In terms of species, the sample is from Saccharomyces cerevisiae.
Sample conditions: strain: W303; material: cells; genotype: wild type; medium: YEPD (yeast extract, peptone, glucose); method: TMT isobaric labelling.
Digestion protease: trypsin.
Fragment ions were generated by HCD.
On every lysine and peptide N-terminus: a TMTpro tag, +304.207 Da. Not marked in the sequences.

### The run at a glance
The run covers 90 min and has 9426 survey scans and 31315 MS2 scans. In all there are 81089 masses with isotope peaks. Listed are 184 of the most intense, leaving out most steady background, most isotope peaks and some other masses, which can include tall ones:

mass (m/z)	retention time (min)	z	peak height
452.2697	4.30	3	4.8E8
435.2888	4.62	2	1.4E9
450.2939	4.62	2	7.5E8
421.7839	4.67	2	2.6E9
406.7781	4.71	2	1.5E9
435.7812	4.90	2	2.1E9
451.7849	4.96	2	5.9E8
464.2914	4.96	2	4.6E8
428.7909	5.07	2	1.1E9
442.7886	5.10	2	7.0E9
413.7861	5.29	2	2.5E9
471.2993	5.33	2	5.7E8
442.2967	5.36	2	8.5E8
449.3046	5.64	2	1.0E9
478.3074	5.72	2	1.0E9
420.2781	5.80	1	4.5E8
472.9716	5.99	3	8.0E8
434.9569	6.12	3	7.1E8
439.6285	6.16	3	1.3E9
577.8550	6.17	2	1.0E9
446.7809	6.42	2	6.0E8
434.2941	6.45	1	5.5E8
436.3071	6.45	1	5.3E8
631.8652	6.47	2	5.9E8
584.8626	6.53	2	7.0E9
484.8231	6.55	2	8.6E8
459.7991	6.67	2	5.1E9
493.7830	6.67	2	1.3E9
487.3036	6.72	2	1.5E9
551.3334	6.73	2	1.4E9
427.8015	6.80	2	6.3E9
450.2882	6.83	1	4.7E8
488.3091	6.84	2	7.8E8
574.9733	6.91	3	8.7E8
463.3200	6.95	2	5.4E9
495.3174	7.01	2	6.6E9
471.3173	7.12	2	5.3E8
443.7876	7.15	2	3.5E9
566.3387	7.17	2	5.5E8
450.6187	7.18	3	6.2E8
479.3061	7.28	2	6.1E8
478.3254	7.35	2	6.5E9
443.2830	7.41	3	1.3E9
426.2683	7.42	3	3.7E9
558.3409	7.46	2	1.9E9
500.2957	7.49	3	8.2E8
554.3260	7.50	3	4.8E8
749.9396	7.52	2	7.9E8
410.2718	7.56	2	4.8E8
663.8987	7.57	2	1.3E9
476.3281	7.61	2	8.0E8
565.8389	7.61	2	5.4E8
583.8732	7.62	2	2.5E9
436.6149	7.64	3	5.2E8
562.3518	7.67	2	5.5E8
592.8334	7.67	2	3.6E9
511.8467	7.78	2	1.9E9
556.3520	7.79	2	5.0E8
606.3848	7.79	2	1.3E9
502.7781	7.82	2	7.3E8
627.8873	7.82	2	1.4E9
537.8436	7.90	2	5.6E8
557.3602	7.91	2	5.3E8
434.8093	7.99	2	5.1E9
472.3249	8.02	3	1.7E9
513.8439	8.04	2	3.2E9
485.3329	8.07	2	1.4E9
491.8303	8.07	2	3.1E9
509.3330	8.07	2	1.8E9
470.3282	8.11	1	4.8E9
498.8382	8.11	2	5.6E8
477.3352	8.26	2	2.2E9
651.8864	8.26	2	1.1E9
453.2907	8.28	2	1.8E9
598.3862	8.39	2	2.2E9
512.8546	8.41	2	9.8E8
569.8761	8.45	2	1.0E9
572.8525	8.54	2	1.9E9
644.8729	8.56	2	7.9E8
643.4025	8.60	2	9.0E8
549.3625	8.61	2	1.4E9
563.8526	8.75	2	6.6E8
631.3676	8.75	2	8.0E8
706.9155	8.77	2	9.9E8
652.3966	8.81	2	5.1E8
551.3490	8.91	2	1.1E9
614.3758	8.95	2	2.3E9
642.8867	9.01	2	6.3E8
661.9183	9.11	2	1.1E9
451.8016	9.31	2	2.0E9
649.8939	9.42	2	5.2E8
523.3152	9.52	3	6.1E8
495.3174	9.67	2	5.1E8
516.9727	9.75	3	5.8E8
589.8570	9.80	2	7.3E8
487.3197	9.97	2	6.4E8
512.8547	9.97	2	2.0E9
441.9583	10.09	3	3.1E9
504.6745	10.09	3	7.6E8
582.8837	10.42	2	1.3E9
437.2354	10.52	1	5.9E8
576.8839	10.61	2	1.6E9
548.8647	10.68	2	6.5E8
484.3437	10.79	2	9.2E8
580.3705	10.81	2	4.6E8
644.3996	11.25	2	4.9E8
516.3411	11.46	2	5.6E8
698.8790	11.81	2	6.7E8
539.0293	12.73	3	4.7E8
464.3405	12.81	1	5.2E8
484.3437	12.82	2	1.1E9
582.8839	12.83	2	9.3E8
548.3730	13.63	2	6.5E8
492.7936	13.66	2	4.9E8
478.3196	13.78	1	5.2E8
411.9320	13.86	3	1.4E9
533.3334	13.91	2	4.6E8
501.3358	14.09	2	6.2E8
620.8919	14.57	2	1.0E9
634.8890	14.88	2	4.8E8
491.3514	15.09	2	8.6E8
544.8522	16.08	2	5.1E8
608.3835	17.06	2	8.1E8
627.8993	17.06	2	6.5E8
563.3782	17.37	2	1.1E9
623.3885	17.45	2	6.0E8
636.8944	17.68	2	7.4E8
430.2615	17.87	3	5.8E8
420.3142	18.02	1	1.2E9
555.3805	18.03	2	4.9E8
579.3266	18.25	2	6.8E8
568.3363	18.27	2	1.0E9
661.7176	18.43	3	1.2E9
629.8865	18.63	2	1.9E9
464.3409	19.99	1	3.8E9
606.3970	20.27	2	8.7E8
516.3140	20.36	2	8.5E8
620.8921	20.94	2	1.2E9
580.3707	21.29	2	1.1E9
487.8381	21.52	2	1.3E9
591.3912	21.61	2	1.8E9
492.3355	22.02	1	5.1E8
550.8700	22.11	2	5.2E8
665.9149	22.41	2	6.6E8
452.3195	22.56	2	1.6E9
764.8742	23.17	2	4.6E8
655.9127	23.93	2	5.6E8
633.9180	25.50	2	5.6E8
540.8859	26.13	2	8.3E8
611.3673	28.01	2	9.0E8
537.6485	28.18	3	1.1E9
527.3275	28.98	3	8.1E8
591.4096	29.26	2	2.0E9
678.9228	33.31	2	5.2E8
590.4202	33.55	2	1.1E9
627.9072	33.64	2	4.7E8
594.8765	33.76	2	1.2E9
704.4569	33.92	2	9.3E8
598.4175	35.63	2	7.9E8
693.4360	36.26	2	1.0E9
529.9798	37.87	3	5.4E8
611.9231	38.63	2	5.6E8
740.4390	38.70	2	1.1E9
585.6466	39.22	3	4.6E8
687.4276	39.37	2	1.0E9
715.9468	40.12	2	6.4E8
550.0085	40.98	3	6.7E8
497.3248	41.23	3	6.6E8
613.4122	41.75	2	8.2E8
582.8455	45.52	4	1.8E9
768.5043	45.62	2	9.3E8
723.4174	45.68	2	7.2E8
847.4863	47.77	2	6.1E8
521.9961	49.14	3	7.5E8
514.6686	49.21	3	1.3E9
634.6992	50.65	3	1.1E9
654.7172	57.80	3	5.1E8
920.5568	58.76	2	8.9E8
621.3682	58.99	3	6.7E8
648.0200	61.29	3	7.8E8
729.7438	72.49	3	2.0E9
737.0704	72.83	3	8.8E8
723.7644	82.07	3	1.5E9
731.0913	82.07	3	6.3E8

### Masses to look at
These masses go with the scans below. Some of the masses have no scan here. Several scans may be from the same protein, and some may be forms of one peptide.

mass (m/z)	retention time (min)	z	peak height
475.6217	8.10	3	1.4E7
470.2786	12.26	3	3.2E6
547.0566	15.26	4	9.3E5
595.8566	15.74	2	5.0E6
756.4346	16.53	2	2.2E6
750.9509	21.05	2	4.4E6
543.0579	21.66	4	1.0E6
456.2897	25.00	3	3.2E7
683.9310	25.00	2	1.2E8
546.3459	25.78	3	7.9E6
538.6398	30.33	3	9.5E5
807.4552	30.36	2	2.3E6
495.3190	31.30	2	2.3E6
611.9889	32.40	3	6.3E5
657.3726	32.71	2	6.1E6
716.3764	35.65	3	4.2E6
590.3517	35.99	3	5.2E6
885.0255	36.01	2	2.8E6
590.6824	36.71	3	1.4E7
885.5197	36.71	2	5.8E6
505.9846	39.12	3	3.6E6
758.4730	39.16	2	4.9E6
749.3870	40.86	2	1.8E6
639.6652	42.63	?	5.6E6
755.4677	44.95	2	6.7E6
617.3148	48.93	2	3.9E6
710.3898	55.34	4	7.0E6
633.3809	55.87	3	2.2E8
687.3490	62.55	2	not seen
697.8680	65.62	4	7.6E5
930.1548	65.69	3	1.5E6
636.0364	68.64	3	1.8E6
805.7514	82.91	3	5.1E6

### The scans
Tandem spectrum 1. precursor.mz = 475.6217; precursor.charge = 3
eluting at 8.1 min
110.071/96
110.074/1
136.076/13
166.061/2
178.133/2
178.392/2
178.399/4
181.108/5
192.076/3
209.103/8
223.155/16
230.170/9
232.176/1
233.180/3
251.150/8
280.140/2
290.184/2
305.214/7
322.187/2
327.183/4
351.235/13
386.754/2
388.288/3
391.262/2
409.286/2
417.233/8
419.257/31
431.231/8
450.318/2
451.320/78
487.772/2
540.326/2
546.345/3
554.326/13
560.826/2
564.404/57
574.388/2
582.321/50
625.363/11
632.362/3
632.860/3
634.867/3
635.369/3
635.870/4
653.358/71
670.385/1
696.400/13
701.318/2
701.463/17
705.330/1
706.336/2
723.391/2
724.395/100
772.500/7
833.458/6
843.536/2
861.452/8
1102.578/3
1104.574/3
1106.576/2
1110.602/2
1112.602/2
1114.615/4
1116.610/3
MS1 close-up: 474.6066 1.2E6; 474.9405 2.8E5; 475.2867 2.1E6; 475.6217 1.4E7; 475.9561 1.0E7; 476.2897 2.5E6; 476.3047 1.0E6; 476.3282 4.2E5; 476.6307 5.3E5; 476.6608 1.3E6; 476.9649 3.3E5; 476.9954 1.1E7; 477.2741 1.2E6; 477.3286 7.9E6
Annotation:
m/z 451.320: y1 +K
m/z 564.404: y2 +I
m/z 701.463: y3 +H
m/z 351.235: y3^2
m/z 772.500: y4 +A
m/z 386.754: y4^2
m/z 843.536: y5 +A
m/z 419.257: b1 +N
m/z 582.321: b2 +Y
m/z 653.358: b3 +A
m/z 724.395: b4 +A
m/z 861.452: b5 +H
m/z 431.231: b5^2
m/z 487.772: b6^2 +I
m/z 391.262: a1
m/z 554.326: a2
m/z 625.363: a3
m/z 696.400: a4
m/z 833.458: a5
m/z 181.108: int. AH-CO
m/z 209.103: int. AH
m/z 223.155: int. HI-CO
m/z 251.150: int. HI
m/z 280.140: int. AAH
m/z 322.187: int. AHI
m/z 110.071: imm. H
m/z 136.076: imm. Y
m/z 305.214: cleaved tag
Proposed peptide: NYAAHIK
P(correct): 99%
From: Oxaloacetate tautomerase FMP41, mitochondrial (FMP41, P53889)

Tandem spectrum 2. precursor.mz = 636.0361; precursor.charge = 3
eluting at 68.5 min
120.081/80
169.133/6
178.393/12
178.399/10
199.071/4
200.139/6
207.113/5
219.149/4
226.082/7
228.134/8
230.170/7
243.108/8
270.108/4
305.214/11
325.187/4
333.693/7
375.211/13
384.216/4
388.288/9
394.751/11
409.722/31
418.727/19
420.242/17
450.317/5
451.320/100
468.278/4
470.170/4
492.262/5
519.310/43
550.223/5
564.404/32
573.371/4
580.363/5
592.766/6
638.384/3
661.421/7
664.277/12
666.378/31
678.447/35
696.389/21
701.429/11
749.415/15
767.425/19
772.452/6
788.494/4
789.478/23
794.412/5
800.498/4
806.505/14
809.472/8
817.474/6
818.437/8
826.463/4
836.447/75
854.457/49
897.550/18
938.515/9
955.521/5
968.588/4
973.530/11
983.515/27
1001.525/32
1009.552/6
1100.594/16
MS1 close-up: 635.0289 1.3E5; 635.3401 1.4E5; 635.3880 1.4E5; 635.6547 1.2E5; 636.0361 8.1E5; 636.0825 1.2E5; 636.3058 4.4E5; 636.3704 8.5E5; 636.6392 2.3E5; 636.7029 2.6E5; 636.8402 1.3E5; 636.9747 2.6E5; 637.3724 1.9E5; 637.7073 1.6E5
Annotation:
m/z 451.320: y1 +K
m/z 564.404: y2 +I
m/z 678.447: y3 +N
m/z 806.505: y4 +Q
m/z 420.242: b1 +D
m/z 519.310: b2 +V
m/z 666.378: b3 +F
m/z 767.425: b4 +T
m/z 854.457: b5 +S
m/z 1001.525: b6 +F
m/z 1100.594: b7 +V
m/z 661.421: y3-NH3
m/z 788.494: y4-H2O
m/z 789.478: y4-NH3
m/z 749.415: b4-H2O
m/z 836.447: b5-H2O
m/z 983.515: b6-H2O
m/z 638.384: a3
m/z 826.463: a5
m/z 973.530: a6
m/z 200.139: int. VQ-CO
m/z 228.134: int. VQ
m/z 243.108: int. QN
m/z 120.081: imm. F
m/z 305.214: cleaved tag
Proposed peptide: DVFTSFVQNIK
P(correct): 99%
From: Serine/threonine-protein kinase STE20 (STE20, Q03497)

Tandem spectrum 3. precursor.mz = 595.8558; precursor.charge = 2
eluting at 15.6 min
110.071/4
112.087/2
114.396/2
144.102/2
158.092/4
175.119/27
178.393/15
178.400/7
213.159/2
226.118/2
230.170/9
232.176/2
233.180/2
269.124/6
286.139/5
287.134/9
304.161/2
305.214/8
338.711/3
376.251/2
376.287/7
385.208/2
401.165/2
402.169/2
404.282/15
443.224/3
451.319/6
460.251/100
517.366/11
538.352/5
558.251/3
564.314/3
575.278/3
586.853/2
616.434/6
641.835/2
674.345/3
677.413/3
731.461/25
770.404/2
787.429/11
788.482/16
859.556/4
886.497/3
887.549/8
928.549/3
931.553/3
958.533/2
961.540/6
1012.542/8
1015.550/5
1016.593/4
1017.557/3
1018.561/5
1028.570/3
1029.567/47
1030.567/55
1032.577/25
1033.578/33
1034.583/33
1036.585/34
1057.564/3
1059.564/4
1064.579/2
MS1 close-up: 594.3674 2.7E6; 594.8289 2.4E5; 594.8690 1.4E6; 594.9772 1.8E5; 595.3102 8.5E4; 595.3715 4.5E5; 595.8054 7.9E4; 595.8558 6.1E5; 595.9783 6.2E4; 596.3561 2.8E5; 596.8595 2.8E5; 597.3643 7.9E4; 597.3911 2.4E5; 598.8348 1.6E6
Annotation:
m/z 175.119: y1 +R
m/z 304.161: y2 +E
m/z 460.251: y4 +GV
m/z 575.278: y5 +D
m/z 674.345: y6 +V
m/z 787.429: y7 +L
m/z 404.282: b1 +V
m/z 517.366: b2 +L
m/z 616.434: b3 +V
m/z 731.461: b4 +D
m/z 788.482: b5 +G
m/z 887.549: b6 +V
m/z 1016.593: b7 +E
m/z 158.092: y1-NH3
m/z 287.134: y2-NH3
m/z 443.224: y4-NH3
m/z 558.251: y5-NH3
m/z 770.404: y7-NH3
m/z 376.287: a1
m/z 859.556: a6
m/z 586.853: parent-H2O^2
m/z 213.159: int. LV
m/z 286.139: int. GVE
m/z 385.208: int. LVDG
m/z 401.165: int. DGVE
m/z 112.087: imm. R-NH3
m/z 305.214: cleaved tag
Proposed peptide: VLVDGVER
P(correct): 99%
From: Acetyl-CoA acetyltransferase (ERG10, P41338)

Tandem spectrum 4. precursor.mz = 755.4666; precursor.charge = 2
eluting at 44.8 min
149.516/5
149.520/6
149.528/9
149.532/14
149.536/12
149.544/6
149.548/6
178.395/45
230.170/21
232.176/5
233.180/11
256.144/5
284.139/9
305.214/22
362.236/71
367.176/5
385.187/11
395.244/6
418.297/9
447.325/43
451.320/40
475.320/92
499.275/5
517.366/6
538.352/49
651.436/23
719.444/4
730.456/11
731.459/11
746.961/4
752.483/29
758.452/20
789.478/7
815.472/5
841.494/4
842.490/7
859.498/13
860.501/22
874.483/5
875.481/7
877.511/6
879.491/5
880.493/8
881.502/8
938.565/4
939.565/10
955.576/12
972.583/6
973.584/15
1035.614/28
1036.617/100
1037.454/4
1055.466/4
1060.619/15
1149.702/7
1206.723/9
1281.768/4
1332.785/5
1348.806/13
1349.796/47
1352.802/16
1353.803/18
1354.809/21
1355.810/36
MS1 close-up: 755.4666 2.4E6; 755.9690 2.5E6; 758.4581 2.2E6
Annotation:
m/z 451.320: y1 +K
m/z 538.352: y2 +S
m/z 651.436: y3 +I
m/z 752.483: y4 +T
m/z 938.565: y5 +W
m/z 1035.614: y6 +P
m/z 362.236: b1 +G
m/z 475.320: b2 +L
m/z 758.452: b4 +PW
m/z 859.498: b5 +T
m/z 972.583: b6 +I
m/z 841.494: b5-H2O
m/z 447.325: a2
m/z 730.456: a4
m/z 746.961: parent-NH3^2
m/z 367.176: int. PWT-H2O
m/z 385.187: int. PWT
m/z 305.214: cleaved tag
Proposed peptide: GLPWTISK
P(correct): 99%
From: Oxaloacetate tautomerase FMP41, mitochondrial (FMP41, P53889)

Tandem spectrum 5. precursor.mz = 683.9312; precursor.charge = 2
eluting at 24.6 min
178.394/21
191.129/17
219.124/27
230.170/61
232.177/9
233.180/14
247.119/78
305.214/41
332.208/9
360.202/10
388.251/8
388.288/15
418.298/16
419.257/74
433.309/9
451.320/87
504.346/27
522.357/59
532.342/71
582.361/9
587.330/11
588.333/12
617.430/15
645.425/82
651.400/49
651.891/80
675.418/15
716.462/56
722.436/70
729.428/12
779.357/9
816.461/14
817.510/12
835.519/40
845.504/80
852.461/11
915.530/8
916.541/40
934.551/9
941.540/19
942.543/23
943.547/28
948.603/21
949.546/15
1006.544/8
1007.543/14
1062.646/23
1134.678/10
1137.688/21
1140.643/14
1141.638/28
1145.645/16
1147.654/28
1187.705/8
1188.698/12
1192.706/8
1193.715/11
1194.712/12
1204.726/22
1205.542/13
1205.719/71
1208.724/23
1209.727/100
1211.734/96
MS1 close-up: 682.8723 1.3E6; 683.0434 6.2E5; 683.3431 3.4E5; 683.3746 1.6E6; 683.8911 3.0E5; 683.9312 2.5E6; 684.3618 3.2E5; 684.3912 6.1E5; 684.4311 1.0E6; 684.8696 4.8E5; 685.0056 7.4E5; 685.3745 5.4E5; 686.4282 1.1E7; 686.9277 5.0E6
Annotation:
m/z 451.320: y1 +K
m/z 522.357: y2 +A
m/z 651.400: y3 +E
m/z 722.436: y4 +A
m/z 835.519: y5 +L
m/z 948.603: y6 +L
m/z 419.257: b1 +N
m/z 532.342: b2 +L
m/z 645.425: b3 +L
m/z 716.462: b4 +A
m/z 845.504: b5 +E
m/z 916.541: b6 +A
m/z 433.309: y1-H2O
m/z 817.510: y5-H2O
m/z 504.346: a2
m/z 617.430: a3
m/z 675.418: parent-NH3^2
m/z 305.214: cleaved tag
Proposed peptide: NLLAEAK
P(correct): 99%
From: Leucine--tRNA ligase, cytoplasmic (CDC60, P26637) (or a close relative)

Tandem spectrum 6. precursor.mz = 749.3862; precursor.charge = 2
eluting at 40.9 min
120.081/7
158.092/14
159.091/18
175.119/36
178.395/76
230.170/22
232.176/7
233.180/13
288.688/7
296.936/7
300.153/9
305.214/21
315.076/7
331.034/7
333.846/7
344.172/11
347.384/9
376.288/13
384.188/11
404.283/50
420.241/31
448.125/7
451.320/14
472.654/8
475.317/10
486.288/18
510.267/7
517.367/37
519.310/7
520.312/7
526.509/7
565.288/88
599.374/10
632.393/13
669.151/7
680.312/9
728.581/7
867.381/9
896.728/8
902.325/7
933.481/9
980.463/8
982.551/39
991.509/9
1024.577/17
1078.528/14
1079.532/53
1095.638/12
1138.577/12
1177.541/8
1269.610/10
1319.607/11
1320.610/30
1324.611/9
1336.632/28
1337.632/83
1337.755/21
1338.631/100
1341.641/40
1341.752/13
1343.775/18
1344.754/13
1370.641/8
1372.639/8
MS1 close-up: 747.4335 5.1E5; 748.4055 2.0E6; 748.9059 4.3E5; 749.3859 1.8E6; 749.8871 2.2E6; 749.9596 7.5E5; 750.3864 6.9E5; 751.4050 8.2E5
Annotation:
m/z 175.119: y1 +R
m/z 565.288: y4 +GFW
m/z 680.312: y5 +D
m/z 1078.528: y9
m/z 420.241: b1 +D
m/z 519.310: b2 +V
m/z 632.393: b3 +L
m/z 933.481: b6 +GED
m/z 158.092: y1-NH3
m/z 344.172: y2-NH3
m/z 300.153: int. LGE
m/z 120.081: imm. F
m/z 159.091: imm. W
m/z 305.214: cleaved tag
Proposed peptide: DVLGEDGFWR
P(correct): 99%
From: High-affinity methionine permease (MUP1, P50276)

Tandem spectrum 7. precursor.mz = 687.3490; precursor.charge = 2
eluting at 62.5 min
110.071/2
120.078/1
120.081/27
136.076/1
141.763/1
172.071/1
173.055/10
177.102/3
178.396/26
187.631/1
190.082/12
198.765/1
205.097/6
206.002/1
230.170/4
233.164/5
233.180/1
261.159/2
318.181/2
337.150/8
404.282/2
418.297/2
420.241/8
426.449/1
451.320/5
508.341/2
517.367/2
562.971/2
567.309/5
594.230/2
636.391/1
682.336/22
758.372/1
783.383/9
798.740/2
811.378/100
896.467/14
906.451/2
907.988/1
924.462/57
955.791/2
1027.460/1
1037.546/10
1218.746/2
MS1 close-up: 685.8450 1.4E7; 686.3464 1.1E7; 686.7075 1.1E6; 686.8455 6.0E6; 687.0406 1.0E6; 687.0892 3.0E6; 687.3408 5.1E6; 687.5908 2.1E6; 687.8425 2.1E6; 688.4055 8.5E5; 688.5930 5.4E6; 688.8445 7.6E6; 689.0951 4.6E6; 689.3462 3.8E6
Annotation:
m/z 190.082: y2 +GN
m/z 337.150: y3 +F
m/z 420.241: b1 +D
m/z 567.309: b2 +F
m/z 682.336: b3 +D
m/z 811.378: b4 +E
m/z 924.462: b5 +I
m/z 1037.546: b6 +I
m/z 172.071: y2-H2O
m/z 173.055: y2-NH3
m/z 906.451: b5-H2O
m/z 783.383: a4
m/z 896.467: a5
m/z 177.102: int. FG-CO
m/z 205.097: int. FG
m/z 233.164: int. IF-CO
m/z 261.159: int. IF
m/z 318.181: int. IFG
m/z 120.081: imm. F
Proposed peptide: DFDEIIFGN
P(correct): 99%
From: Acetyl-CoA acetyltransferase (ERG10, P41338)

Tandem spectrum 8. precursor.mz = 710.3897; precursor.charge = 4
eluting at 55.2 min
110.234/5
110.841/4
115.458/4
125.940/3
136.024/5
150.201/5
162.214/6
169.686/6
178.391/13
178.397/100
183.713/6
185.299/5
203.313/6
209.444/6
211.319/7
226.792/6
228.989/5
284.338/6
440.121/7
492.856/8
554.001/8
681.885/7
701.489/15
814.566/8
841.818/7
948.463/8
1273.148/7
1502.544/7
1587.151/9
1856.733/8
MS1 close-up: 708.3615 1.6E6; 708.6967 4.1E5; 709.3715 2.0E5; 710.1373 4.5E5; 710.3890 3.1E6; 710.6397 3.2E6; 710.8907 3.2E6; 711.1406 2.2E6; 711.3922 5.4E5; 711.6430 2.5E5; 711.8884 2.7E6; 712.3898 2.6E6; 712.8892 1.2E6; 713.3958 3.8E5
Annotation: no ion series assigned
Proposed peptide: no confident match

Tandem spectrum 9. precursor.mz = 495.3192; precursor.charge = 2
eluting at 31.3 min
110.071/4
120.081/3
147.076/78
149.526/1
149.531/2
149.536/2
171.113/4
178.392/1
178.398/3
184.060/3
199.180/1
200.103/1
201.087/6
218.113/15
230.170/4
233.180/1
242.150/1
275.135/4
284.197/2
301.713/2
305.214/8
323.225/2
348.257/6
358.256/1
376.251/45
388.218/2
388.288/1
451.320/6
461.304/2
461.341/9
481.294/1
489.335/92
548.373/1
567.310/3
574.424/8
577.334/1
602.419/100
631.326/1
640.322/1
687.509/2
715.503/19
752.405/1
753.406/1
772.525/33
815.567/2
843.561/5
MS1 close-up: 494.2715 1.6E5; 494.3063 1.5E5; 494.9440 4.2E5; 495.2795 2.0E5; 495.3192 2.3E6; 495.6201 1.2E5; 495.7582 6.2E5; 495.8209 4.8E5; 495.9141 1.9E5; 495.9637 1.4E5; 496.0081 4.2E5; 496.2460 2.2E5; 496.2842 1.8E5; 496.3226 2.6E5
Annotation:
m/z 147.076: y1 +Q
m/z 218.113: y2 +A
m/z 275.135: y3 +G
m/z 388.218: y4 +L
m/z 376.251: b1 +A
m/z 489.335: b2 +I
m/z 602.419: b3 +I
m/z 715.503: b4 +L
m/z 772.525: b5 +G
m/z 843.561: b6 +A
m/z 200.103: y2-H2O
m/z 201.087: y2-NH3
m/z 348.257: a1
m/z 461.341: a2
m/z 574.424: a3
m/z 687.509: a4
m/z 815.567: a6
m/z 171.113: int. LG
m/z 242.150: int. LGA
m/z 284.197: int. ILG
m/z 305.214: cleaved tag
Proposed peptide: AIILGAQ
P(correct): 99%
From: Acetyl-CoA acetyltransferase (ERG10, P41338)

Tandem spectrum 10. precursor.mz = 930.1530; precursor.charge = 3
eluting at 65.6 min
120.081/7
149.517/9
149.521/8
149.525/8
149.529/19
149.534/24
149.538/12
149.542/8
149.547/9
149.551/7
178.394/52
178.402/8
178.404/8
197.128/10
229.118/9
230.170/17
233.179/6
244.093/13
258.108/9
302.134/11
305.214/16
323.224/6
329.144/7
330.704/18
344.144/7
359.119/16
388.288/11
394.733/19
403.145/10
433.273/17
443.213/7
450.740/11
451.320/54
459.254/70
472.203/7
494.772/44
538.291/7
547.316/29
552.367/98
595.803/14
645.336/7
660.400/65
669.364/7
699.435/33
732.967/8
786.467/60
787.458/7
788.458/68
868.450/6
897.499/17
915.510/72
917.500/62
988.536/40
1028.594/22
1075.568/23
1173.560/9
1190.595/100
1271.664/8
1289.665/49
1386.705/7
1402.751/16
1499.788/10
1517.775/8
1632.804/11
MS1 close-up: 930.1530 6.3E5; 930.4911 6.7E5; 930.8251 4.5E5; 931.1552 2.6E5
Annotation:
m/z 451.320: y1 +K
m/z 552.367: y2 +T
m/z 699.435: y3 +F
m/z 786.467: y4 +S
m/z 915.510: y5 +E
m/z 1028.594: y6 +I
m/z 1386.705: y9 +DDQ
m/z 1499.788: y10 +L
m/z 433.273: b1 +Q
m/z 547.316: b2 +N
m/z 660.400: b3 +L
m/z 788.458: b4 +Q
m/z 917.500: b5 +E
m/z 988.536: b6 +A
m/z 1075.568: b7 +S
m/z 1190.595: b8 +D
m/z 1289.665: b9 +V
m/z 1402.751: b10 +L
m/z 1517.775: b11 +D
m/z 1632.804: b12 +D
m/z 897.499: y5-H2O
m/z 1173.560: b8-NH3
m/z 229.118: int. LD
m/z 244.093: int. DQ
m/z 258.108: int. QE
m/z 302.134: int. SDV
m/z 329.144: int. QEA
m/z 344.144: int. LDD
m/z 359.119: int. DDQ
m/z 403.145: int. EASD
m/z 443.213: int. DVLD
m/z 472.203: int. LDDQ
m/z 120.081: imm. F
m/z 305.214: cleaved tag
Proposed peptide: QNLQEASDVLDDQIESFTK
P(correct): 99%
From: DNA polymerase alpha subunit B (POL12, P38121)

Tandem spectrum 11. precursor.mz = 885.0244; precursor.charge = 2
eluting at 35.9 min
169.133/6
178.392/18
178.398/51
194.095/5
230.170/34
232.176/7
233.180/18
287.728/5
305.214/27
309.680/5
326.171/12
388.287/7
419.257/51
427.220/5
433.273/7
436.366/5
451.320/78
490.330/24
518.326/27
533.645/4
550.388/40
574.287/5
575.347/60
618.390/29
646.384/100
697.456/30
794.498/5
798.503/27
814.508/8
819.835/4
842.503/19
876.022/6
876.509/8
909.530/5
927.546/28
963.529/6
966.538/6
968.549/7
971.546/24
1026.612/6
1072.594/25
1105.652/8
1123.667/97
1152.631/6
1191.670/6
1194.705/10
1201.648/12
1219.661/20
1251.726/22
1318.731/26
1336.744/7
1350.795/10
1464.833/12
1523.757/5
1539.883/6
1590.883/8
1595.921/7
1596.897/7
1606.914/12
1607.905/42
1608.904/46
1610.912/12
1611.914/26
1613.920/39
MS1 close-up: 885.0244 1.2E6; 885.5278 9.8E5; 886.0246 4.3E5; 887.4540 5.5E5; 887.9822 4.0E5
Annotation:
m/z 451.320: y1 +K
m/z 550.388: y2 +V
m/z 697.456: y3 +F
m/z 798.503: y4 +T
m/z 927.546: y5 +E
m/z 1026.612: y6 +V
m/z 1123.667: y7 +P
m/z 1194.705: y8 +A
m/z 1251.726: y9 +G
m/z 1350.795: y10 +V
m/z 419.257: b1 +N
m/z 518.326: b2 +V
m/z 575.347: b3 +G
m/z 646.384: b4 +A
m/z 842.503: b6 +PV
m/z 971.546: b7 +E
m/z 1072.594: b8 +T
m/z 1219.661: b9 +F
m/z 1318.731: b10 +V
m/z 909.530: y5-H2O
m/z 1105.652: y7-H2O
m/z 1201.648: b9-H2O
m/z 490.330: a2
m/z 618.390: a4
m/z 814.508: a6
m/z 1191.670: a9
m/z 876.022: parent-H2O^2
m/z 876.509: parent-NH3^2
m/z 326.171: int. PVE
m/z 427.220: int. PVET
m/z 574.287: int. PVETF
m/z 305.214: cleaved tag
Proposed peptide: NVGAPVETFVK
P(correct): 99%
From: Uncharacterized hydrolase YOR131C (YOR131C, Q12486)

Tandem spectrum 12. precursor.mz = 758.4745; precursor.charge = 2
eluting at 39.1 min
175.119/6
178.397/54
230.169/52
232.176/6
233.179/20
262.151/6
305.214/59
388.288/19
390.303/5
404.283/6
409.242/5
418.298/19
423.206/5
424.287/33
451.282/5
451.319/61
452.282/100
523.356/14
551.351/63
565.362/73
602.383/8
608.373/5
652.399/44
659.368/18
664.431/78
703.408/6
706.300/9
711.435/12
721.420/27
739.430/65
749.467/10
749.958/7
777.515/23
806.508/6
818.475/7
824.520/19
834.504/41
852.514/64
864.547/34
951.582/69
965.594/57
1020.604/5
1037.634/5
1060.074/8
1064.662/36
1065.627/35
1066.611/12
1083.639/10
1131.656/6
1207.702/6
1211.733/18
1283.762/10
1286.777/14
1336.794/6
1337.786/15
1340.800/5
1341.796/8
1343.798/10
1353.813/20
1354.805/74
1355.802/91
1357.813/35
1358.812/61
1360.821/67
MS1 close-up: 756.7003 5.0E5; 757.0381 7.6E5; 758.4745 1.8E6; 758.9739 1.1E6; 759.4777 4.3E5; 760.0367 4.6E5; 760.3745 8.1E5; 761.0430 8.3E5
Annotation:
m/z 451.319: y1 +K
m/z 565.362: y2 +N
m/z 664.431: y3 +V
m/z 777.515: y4 +I
m/z 864.547: y5 +S
m/z 965.594: y6 +T
m/z 1064.662: y7 +V
m/z 452.282: b1 +F
m/z 551.351: b2 +V
m/z 652.399: b3 +T
m/z 739.430: b4 +S
m/z 852.514: b5 +I
m/z 951.582: b6 +V
m/z 1065.627: b7 +N
m/z 721.420: b4-H2O
m/z 834.504: b5-H2O
m/z 424.287: a1
m/z 523.356: a2
m/z 711.435: a4
m/z 824.520: a5
m/z 1037.634: a7
m/z 749.467: parent-H2O^2
m/z 749.958: parent-NH3^2
m/z 305.214: cleaved tag
Proposed peptide: FVTSIVNK
P(correct): 99%
From: UPF0674 endoplasmic reticulum membrane protein YNR021W (YNR021W, P53723)

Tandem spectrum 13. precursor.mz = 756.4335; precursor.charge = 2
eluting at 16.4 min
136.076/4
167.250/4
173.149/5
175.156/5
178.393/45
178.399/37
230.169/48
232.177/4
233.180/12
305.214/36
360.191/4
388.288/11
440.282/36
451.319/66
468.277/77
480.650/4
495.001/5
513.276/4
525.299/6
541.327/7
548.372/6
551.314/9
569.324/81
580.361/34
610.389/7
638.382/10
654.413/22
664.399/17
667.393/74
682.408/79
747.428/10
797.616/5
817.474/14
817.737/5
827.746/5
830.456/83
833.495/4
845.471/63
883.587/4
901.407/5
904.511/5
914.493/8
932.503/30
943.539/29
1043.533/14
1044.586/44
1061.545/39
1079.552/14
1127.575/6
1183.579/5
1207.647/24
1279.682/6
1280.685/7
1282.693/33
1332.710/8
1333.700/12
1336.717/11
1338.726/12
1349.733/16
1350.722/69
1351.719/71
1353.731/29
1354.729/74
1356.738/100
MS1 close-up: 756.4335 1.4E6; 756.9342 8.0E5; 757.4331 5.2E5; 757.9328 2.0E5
Annotation:
m/z 451.319: y1 +K
m/z 580.361: y2 +E
m/z 667.393: y3 +S
m/z 830.456: y4 +Y
m/z 943.539: y5 +I
m/z 1044.586: y6 +T
m/z 468.277: b1 +Y
m/z 569.324: b2 +T
m/z 682.408: b3 +I
m/z 845.471: b4 +Y
m/z 932.503: b5 +S
m/z 1061.545: b6 +E
m/z 551.314: b2-H2O
m/z 664.399: b3-H2O
m/z 914.493: b5-H2O
m/z 1043.533: b6-H2O
m/z 440.282: a1
m/z 541.327: a2
m/z 654.413: a3
m/z 817.474: a4
m/z 904.511: a5
m/z 747.428: parent-H2O^2
m/z 136.076: imm. Y
m/z 305.214: cleaved tag
Proposed peptide: YTIYSEK
P(correct): 99%
From: Leucine--tRNA ligase, cytoplasmic (CDC60, P26637)

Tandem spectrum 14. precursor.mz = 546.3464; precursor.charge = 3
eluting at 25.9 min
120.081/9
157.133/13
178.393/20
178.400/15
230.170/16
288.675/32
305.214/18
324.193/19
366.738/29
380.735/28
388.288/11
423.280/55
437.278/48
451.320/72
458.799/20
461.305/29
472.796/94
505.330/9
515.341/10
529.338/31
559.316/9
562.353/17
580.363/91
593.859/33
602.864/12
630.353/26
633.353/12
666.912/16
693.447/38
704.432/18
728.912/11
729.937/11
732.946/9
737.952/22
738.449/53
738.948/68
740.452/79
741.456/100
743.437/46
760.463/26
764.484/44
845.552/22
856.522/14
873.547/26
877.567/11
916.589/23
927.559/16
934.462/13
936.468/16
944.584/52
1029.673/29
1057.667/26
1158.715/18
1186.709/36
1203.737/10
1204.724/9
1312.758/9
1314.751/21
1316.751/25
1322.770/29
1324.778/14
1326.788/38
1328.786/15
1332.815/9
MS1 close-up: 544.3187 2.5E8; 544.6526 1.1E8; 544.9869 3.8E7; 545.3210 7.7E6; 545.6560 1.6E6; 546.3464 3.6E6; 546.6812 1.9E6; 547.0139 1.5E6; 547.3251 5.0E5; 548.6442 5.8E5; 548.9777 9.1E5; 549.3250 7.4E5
Annotation:
m/z 451.320: y1 +K
m/z 580.363: y2 +E
m/z 693.447: y3 +I
m/z 764.484: y4 +A
m/z 877.567: y5 +I
m/z 288.675: b2^2 +RD
m/z 324.193: b3^2 +A
m/z 760.463: b4 +L
m/z 380.735: b4^2
m/z 873.547: b5 +I
m/z 437.278: b5^2
m/z 944.584: b6 +A
m/z 472.796: b6^2
m/z 1057.667: b7 +I
m/z 529.338: b7^2
m/z 1186.709: b8 +E
m/z 593.859: b8^2
m/z 562.353: y2-H2O
m/z 1158.715: y8-H2O
m/z 559.316: b2-NH3
m/z 630.353: b3-NH3
m/z 743.437: b4-NH3
m/z 856.522: b5-NH3
m/z 927.559: b6-NH3
m/z 845.552: a5
m/z 916.589: a6
m/z 1029.673: a7
m/z 305.214: cleaved tag
Proposed peptide: RDALIAIEK
P(correct): 99%
From: Leucine--tRNA ligase, cytoplasmic (CDC60, P26637)

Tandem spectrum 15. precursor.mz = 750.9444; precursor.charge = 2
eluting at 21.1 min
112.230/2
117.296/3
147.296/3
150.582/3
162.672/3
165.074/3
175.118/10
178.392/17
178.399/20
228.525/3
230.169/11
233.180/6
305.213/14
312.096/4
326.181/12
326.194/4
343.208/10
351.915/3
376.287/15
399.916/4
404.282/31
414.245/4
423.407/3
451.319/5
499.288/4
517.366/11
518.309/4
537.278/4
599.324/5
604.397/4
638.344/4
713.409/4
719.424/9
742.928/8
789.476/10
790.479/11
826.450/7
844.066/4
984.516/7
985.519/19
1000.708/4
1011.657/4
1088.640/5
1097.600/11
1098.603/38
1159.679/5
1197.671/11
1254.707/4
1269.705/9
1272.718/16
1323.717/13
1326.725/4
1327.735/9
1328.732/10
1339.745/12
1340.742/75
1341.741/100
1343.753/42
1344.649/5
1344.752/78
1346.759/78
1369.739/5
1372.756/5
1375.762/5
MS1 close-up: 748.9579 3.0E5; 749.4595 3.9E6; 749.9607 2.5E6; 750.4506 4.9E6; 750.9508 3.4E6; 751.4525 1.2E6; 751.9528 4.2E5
Annotation:
m/z 175.118: y1 +R
m/z 343.208: y3 +PA
m/z 414.245: y4 +A
m/z 599.324: y6 +GQ
m/z 826.450: y8 +NL
m/z 984.516: y10 +SA
m/z 1097.600: y11 +L
m/z 404.282: b1 +V
m/z 517.366: b2 +L
m/z 604.397: b3 +S
m/z 789.476: b5 +AN
m/z 326.181: y3-NH3
m/z 376.287: a1
m/z 305.213: cleaved tag
Proposed peptide: VLSANLGQAPAR
P(correct): 99%
From: Acetyl-CoA acetyltransferase (ERG10, P41338)

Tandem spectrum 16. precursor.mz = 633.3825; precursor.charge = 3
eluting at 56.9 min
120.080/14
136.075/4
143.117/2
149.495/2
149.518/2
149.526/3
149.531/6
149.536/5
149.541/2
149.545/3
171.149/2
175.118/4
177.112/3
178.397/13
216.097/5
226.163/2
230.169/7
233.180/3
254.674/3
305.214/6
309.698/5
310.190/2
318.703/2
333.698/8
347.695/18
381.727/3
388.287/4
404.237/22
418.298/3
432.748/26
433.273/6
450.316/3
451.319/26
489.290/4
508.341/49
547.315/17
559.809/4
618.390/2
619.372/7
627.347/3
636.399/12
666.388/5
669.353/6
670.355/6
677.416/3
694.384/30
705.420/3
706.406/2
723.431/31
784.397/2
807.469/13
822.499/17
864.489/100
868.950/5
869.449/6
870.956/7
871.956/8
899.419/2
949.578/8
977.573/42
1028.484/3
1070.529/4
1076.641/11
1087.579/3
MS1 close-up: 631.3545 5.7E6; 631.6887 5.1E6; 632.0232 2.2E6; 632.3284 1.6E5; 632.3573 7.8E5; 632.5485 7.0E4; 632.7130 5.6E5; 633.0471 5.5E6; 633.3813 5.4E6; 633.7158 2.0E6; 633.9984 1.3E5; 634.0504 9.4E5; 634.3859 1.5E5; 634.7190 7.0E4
Annotation:
m/z 451.319: y1 +K
m/z 226.163: y1^2
m/z 508.341: y2 +G
m/z 254.674: y2^2
m/z 636.399: y3 +Q
m/z 318.703: y3^2
m/z 723.431: y4 +S
m/z 822.499: y5 +V
m/z 433.273: b1 +Q
m/z 547.315: b2 +N
m/z 694.384: b3 +F
m/z 807.469: b4 +L
m/z 864.489: b5 +G
m/z 977.573: b6 +L
m/z 1076.641: b7 +V
m/z 618.390: y3-H2O
m/z 619.372: y3-NH3
m/z 310.190: y3-NH3^2
m/z 705.420: y4-H2O
m/z 706.406: y4-NH3
m/z 666.388: a3
m/z 949.578: a6
m/z 216.097: int. SQ
m/z 120.080: imm. F
m/z 305.214: cleaved tag
Proposed peptide: QNFLGLVVSQGK
P(correct): 99%
From: Small ribosomal subunit protein uS17m (MRPS17, Q03246)

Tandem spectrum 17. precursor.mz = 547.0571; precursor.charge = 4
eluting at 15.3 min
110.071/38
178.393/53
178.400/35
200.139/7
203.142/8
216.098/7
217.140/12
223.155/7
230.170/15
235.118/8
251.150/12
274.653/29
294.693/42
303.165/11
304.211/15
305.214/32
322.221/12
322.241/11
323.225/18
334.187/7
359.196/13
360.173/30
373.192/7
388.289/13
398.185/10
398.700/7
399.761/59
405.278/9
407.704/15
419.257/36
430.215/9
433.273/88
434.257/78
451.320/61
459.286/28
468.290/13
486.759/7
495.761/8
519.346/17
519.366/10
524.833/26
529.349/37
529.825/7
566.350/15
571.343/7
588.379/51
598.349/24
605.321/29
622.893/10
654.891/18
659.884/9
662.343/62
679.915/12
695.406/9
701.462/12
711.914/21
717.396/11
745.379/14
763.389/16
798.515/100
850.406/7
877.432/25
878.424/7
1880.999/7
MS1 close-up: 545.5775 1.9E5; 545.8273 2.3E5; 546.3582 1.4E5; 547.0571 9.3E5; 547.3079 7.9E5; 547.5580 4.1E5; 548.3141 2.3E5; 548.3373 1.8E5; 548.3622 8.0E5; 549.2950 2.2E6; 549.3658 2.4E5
Annotation:
m/z 451.320: y1 +K
m/z 588.379: y2 +H
m/z 294.693: y2^2
m/z 701.462: y3 +L
m/z 798.515: y4 +P
m/z 399.761: y4^2
m/z 468.290: y5^2 +H
m/z 524.833: y6^2 +L
m/z 598.349: y7^2 +M[+15.9949]
m/z 654.891: y8^2 +L
m/z 711.914: y9^2 +N
m/z 433.273: b1 +Q
m/z 605.321: b3 +DG
m/z 662.343: b4 +G
m/z 763.389: b5 +T
m/z 877.432: b6 +N
m/z 566.350: y7-CH4SO^2
m/z 622.893: y8-CH4SO^2
m/z 679.915: y9-CH4SO^2
m/z 745.379: b5-H2O
m/z 405.278: a1
m/z 216.098: int. TN
m/z 223.155: int. LH-CO
m/z 235.118: int. HP
m/z 251.150: int. LH
m/z 398.185: int. M[+15.9949]LH
m/z 110.071: imm. H
m/z 305.214: cleaved tag
Proposed peptide: QDGGTNLM[+15.9949]LHPLHK
P(correct): 99%
From: Oxaloacetate tautomerase FMP41, mitochondrial (FMP41, P53889)

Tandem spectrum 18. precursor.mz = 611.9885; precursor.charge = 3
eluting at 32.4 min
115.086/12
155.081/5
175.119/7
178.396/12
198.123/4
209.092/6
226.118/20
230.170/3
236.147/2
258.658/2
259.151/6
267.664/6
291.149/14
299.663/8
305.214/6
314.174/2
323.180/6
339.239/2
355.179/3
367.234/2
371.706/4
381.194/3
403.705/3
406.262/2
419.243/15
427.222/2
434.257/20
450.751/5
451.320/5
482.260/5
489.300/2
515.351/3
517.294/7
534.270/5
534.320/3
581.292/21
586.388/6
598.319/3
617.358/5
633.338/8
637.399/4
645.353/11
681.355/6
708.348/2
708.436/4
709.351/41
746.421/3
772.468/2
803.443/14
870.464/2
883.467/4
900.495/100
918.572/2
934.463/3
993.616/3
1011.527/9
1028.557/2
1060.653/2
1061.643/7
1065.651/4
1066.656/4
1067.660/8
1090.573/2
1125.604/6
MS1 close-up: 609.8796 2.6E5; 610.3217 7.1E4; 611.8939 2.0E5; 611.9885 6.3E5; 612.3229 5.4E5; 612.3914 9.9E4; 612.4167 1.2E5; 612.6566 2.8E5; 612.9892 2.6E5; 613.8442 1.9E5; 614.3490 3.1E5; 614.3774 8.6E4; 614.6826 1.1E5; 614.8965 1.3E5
Annotation:
m/z 175.119: y1 +R
m/z 419.243: y3 +IM
m/z 534.270: y4 +D
m/z 633.338: y5 +V
m/z 746.421: y6 +L
m/z 803.443: y7 +G
m/z 900.495: y8 +P
m/z 450.751: y8^2
m/z 1028.557: y9 +Q
m/z 1125.604: y10 +P
m/z 434.257: b1 +E
m/z 581.292: b2 +M[+15.9949]
m/z 709.351: b3 +Q
m/z 934.463: b5 +PQ
m/z 883.467: y8-NH3
m/z 1011.527: y9-NH3
m/z 517.294: b2-CH4SO
m/z 645.353: b3-CH4SO
m/z 870.464: b5-CH4SO
m/z 406.262: a1
m/z 681.355: a3
m/z 155.081: int. PG
m/z 198.123: int. QP-CO
m/z 226.118: int. QP
m/z 367.234: int. PGLV
m/z 482.260: int. PGLVD
m/z 305.214: cleaved tag
Proposed peptide: EM[+15.9949]QPQPGLVDIMR
P(correct): 99%
From: Uncharacterized hydrolase YOR131C (YOR131C, Q12486)

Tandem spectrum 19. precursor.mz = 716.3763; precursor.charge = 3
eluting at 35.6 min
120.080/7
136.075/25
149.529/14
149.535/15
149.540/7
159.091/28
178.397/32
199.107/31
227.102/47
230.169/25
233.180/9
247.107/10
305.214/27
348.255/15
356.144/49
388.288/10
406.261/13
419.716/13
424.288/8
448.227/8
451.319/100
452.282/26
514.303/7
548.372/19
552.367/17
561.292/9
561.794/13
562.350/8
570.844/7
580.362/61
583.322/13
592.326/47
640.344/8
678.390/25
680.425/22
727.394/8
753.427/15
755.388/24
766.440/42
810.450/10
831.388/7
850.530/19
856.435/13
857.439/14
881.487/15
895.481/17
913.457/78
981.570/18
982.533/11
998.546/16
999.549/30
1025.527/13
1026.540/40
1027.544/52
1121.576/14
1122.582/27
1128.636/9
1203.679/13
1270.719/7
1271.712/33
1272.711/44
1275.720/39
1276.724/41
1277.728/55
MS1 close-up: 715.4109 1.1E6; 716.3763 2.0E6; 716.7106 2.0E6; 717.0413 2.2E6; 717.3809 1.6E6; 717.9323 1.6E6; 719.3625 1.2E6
Annotation:
m/z 451.319: y1 +K
m/z 580.362: y2 +E
m/z 766.440: y3 +W
m/z 895.481: y4 +E
m/z 1121.576: y6 +PE
m/z 561.292: y6^2
m/z 406.261: b1 +T
m/z 592.326: b3 +GE
m/z 755.388: b4 +Y
m/z 856.435: b5 +T
m/z 913.457: b6 +G
m/z 1026.540: b7 +L
m/z 562.350: y2-H2O
m/z 727.394: a4
m/z 998.546: a7
m/z 356.144: int. PEE
m/z 136.075: imm. Y
m/z 159.091: imm. W
m/z 305.214: cleaved tag
m/z 857.439: b5 M+1
Proposed peptide: TGEYTGLPEEWEK
P(correct): 99%
From: Serine/threonine-protein kinase STE20 (STE20, Q03497)

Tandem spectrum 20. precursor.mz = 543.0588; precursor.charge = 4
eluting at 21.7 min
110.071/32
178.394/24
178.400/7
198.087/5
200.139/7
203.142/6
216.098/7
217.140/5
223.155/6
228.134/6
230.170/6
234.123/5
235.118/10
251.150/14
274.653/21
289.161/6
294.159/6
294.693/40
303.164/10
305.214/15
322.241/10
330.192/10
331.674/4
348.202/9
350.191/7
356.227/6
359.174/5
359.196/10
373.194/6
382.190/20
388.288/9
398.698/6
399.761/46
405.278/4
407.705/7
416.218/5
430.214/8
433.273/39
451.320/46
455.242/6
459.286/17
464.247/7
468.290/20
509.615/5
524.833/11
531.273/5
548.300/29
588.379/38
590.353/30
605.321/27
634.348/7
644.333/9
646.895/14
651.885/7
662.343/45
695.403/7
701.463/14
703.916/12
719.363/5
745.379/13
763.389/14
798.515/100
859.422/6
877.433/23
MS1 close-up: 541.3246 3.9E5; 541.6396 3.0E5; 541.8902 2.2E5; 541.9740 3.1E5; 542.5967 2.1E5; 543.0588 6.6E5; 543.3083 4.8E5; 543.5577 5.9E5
Compared with scan 17, this peptide measures about 15.99 Da lighter. The peaks in common include that scan's y1, y2, y2^2, y3, y4, y4^2, y5^2 and y6^2. Shifted by that mass, divided by the ion's charge: scan 17's y7^2 to 590.353, y8^2 to 646.895, y9^2 to 703.916.
Annotation:
m/z 451.320: y1 +K
m/z 588.379: y2 +H
m/z 294.693: y2^2
m/z 701.463: y3 +L
m/z 798.515: y4 +P
m/z 399.761: y4^2
m/z 468.290: y5^2 +H
m/z 524.833: y6^2 +L
m/z 590.353: y7^2 +M
m/z 646.895: y8^2 +L
m/z 703.916: y9^2 +N
m/z 433.273: b1 +Q
m/z 548.300: b2 +D
m/z 605.321: b3 +G
m/z 662.343: b4 +G
m/z 763.389: b5 +T
m/z 877.433: b6 +N
m/z 695.403: y9-NH3^2
m/z 531.273: b2-NH3
m/z 644.333: b4-H2O
m/z 745.379: b5-H2O
m/z 859.422: b6-H2O
m/z 405.278: a1
m/z 634.348: a4
m/z 198.087: int. TN-H2O
m/z 200.139: int. NL-CO
m/z 216.098: int. TN
m/z 223.155: int. LH-CO
m/z 228.134: int. NL
m/z 235.118: int. HP
m/z 251.150: int. LH
m/z 348.202: int. LHP
m/z 359.174: int. NLM
m/z 382.190: int. MLH
m/z 110.071: imm. H
m/z 305.214: cleaved tag
Proposed peptide: QDGGTNLMLHPLHK
P(correct): 99%
From: Oxaloacetate tautomerase FMP41, mitochondrial (FMP41, P53889)

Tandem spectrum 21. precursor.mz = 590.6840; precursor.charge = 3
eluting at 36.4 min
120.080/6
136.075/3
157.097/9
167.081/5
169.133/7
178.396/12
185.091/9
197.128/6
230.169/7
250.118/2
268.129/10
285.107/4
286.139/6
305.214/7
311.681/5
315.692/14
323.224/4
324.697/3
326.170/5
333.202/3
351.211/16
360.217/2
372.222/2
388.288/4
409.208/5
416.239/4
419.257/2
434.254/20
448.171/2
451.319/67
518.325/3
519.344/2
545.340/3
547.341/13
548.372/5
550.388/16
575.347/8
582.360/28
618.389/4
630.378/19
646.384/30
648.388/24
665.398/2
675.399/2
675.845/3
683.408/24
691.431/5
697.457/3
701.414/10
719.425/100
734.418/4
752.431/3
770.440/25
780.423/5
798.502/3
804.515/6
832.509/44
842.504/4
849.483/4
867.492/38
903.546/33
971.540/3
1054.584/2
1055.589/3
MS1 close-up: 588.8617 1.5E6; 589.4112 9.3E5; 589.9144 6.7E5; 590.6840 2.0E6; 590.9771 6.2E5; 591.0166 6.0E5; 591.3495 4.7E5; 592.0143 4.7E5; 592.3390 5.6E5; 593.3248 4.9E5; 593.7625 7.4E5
Annotation:
m/z 451.319: y1 +K
m/z 550.388: y2 +V
m/z 697.457: y3 +F
m/z 798.502: y4 +T
m/z 419.257: b1 +N
m/z 518.325: b2 +V
m/z 575.347: b3 +G
m/z 646.384: b4 +A
m/z 842.504: b6 +PV
m/z 971.540: b7 +E
m/z 1054.584: b8-H2O
m/z 618.389: a4
m/z 326.170: int. PVE
m/z 120.080: imm. F
m/z 305.214: cleaved tag
m/z 1055.589: b8-H2O M+1
Proposed peptide: NVGAPVETFVK at M+1
P(correct): 90%
From: Uncharacterized hydrolase YOR131C (YOR131C, Q12486)

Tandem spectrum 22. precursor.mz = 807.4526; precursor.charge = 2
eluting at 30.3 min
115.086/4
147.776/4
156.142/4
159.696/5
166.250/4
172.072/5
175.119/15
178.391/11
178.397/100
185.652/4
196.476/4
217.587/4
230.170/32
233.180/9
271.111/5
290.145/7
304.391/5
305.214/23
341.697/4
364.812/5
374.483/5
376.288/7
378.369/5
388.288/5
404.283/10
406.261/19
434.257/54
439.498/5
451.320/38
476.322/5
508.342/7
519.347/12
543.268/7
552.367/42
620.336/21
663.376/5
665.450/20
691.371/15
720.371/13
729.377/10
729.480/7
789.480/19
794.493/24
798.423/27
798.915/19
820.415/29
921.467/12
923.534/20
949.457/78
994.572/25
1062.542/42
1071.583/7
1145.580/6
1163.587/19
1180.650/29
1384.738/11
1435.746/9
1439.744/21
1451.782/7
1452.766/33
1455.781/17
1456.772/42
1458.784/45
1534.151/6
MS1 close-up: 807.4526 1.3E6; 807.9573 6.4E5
Annotation:
m/z 451.320: y1 +K
m/z 552.367: y2 +T
m/z 665.450: y3 +I
m/z 794.493: y4 +E
m/z 923.534: y5 +E
m/z 994.572: y6 +A
m/z 1180.650: y7 +W
m/z 434.257: b1 +E
m/z 620.336: b2 +W
m/z 691.371: b3 +A
m/z 820.415: b4 +E
m/z 949.457: b5 +E
m/z 1062.542: b6 +I
m/z 1163.587: b7 +T
m/z 1145.580: b7-H2O
m/z 406.261: a1
m/z 663.376: a3
m/z 921.467: a5
m/z 305.214: cleaved tag
Proposed peptide: EWAEEITK
P(correct): 99%
From: Leucine--tRNA ligase, cytoplasmic (CDC60, P26637)

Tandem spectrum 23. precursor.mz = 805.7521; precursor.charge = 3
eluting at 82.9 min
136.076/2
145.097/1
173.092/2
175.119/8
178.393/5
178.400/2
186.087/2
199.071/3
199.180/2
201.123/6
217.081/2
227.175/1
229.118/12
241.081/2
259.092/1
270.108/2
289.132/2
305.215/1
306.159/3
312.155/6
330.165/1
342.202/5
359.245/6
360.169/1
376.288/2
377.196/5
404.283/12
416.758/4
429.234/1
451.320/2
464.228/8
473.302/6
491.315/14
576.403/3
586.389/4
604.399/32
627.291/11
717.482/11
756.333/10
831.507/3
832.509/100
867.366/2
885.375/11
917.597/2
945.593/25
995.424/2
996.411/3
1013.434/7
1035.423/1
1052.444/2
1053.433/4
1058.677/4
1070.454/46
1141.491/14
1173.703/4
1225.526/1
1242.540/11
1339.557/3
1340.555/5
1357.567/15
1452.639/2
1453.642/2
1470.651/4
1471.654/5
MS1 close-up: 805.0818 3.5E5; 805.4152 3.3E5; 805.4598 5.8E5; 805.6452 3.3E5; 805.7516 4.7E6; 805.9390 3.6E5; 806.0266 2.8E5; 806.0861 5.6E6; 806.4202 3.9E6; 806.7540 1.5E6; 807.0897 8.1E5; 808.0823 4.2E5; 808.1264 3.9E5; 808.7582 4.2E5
Annotation:
m/z 175.119: y1 +R
m/z 306.159: y2 +M
m/z 377.196: y3 +A
m/z 464.228: y4 +S
m/z 627.291: y5 +Y
m/z 756.333: y6 +E
m/z 885.375: y7 +E
m/z 1013.434: y8 +Q
m/z 1070.454: y9 +G
m/z 1141.491: y10 +A
m/z 1242.540: y11 +T
m/z 1357.567: y12 +D
m/z 1470.651: y13 +L
m/z 404.283: b1 +V
m/z 491.315: b2 +S
m/z 604.399: b3 +I
m/z 717.482: b4 +L
m/z 832.509: b5 +D
m/z 945.593: b6 +I
m/z 1058.677: b7 +L
m/z 1173.703: b8 +D
m/z 289.132: y2-NH3
m/z 360.169: y3-NH3
m/z 867.366: y7-H2O
m/z 995.424: y8-H2O
m/z 996.411: y8-NH3
m/z 1052.444: y9-H2O
m/z 1053.433: y9-NH3
m/z 1339.557: y12-H2O
m/z 1452.639: y13-H2O
m/z 473.302: b2-H2O
m/z 586.389: b3-H2O
m/z 376.288: a1
m/z 576.403: a3
m/z 917.597: a6
m/z 145.097: int. TA-CO
m/z 173.092: int. TA
m/z 186.087: int. GQ
m/z 199.071: int. DT-H2O
m/z 199.180: int. IL-CO
m/z 201.123: int. SI
m/z 217.081: int. DT
m/z 227.175: int. IL
m/z 229.118: int. LD
m/z 241.081: int. EE-H2O
m/z 259.092: int. EE
m/z 312.155: int. LDT-H2O
m/z 330.165: int. LDT
m/z 342.202: int. ILD
m/z 429.234: int. SILD
m/z 136.076: imm. Y
m/z 305.215: cleaved tag
m/z 1340.555: y12-H2O M+1
m/z 1453.642: y13-H2O M+1
m/z 1471.654: y13 M+1
Proposed peptide: VSILDILDTAGQEEYSAMR
P(correct): 99%
From: Ras-like protein 1 (RAS1, P01119) (or a close relative)

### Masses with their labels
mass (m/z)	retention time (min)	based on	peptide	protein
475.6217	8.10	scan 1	NYAAHIK	FMP41
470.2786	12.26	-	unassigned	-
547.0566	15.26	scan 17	QDGGTNLM[+15.9949]LHPLHK	FMP41
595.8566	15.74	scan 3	VLVDGVER	ERG10
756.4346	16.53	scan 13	YTIYSEK	CDC60
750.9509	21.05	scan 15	VLSANLGQAPAR	ERG10
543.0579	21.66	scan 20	QDGGTNLMLHPLHK	FMP41
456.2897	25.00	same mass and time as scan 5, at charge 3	NLLAEAK	CDC60 (or a close relative)
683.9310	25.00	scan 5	NLLAEAK	CDC60 (or a close relative)
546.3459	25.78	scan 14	RDALIAIEK	CDC60
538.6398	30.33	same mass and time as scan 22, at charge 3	EWAEEITK	CDC60
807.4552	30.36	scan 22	EWAEEITK	CDC60
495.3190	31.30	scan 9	AIILGAQ	ERG10
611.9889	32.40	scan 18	EM[+15.9949]QPQPGLVDIMR	YOR131C
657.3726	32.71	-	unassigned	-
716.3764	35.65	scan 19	TGEYTGLPEEWEK	STE20
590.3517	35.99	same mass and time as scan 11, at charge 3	NVGAPVETFVK	YOR131C
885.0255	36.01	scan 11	NVGAPVETFVK	YOR131C
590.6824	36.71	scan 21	NVGAPVETFVK at M+1	YOR131C
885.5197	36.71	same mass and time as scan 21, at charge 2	NVGAPVETFVK at M+1	YOR131C
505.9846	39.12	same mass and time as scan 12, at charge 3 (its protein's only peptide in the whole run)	FVTSIVNK	YNR021W (rests on one peptide)
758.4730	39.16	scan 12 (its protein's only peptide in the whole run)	FVTSIVNK	YNR021W (rests on one peptide)
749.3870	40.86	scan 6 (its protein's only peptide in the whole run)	DVLGEDGFWR	MUP1 (rests on one peptide)
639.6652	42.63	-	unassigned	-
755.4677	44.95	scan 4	GLPWTISK	FMP41
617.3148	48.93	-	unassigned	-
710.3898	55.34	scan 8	unassigned	-
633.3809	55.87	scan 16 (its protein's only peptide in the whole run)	QNFLGLVVSQGK	MRPS17 (rests on one peptide)
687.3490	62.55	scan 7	DFDEIIFGN	ERG10
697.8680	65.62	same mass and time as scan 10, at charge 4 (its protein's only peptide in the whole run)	QNLQEASDVLDDQIESFTK	POL12 (rests on one peptide)
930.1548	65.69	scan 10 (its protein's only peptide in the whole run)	QNLQEASDVLDDQIESFTK	POL12 (rests on one peptide)
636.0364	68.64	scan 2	DVFTSFVQNIK	STE20
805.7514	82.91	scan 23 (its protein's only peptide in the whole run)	VSILDILDTAGQEEYSAMR	RAS1 (or a close relative) (rests on one peptide)

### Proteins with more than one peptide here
- Scans 1, 4, 17 and 20: 3 peptides of Oxaloacetate tautomerase FMP41, mitochondrial (FMP41, P53889). These scans cover residues 18-24, 135-142 and 182-195 of its 259 residues.
- Scans 2 and 19: 2 peptides of Serine/threonine-protein kinase STE20 (STE20, Q03497). These scans cover residues 300-310 and 355-367 of its 939 residues.
- Scans 3, 7, 9 and 15: 4 peptides of Acetyl-CoA acetyltransferase (ERG10, P41338). These scans cover residues 50-70, 97-103 and 141-148 of its 398 residues.
- Scans 5, 13, 14 and 22: 4 peptides of Leucine--tRNA ligase, cytoplasmic (CDC60, P26637). These scans cover residues 13-21, 251-257, 474-480 and 785-792 of its 1090 residues. 1 of the peptides could also come from a close relative.
- Scans 11, 18 and 21: 2 peptides of Uncharacterized hydrolase YOR131C (YOR131C, Q12486). These scans cover residues 78-90 and 105-115 of its 218 residues.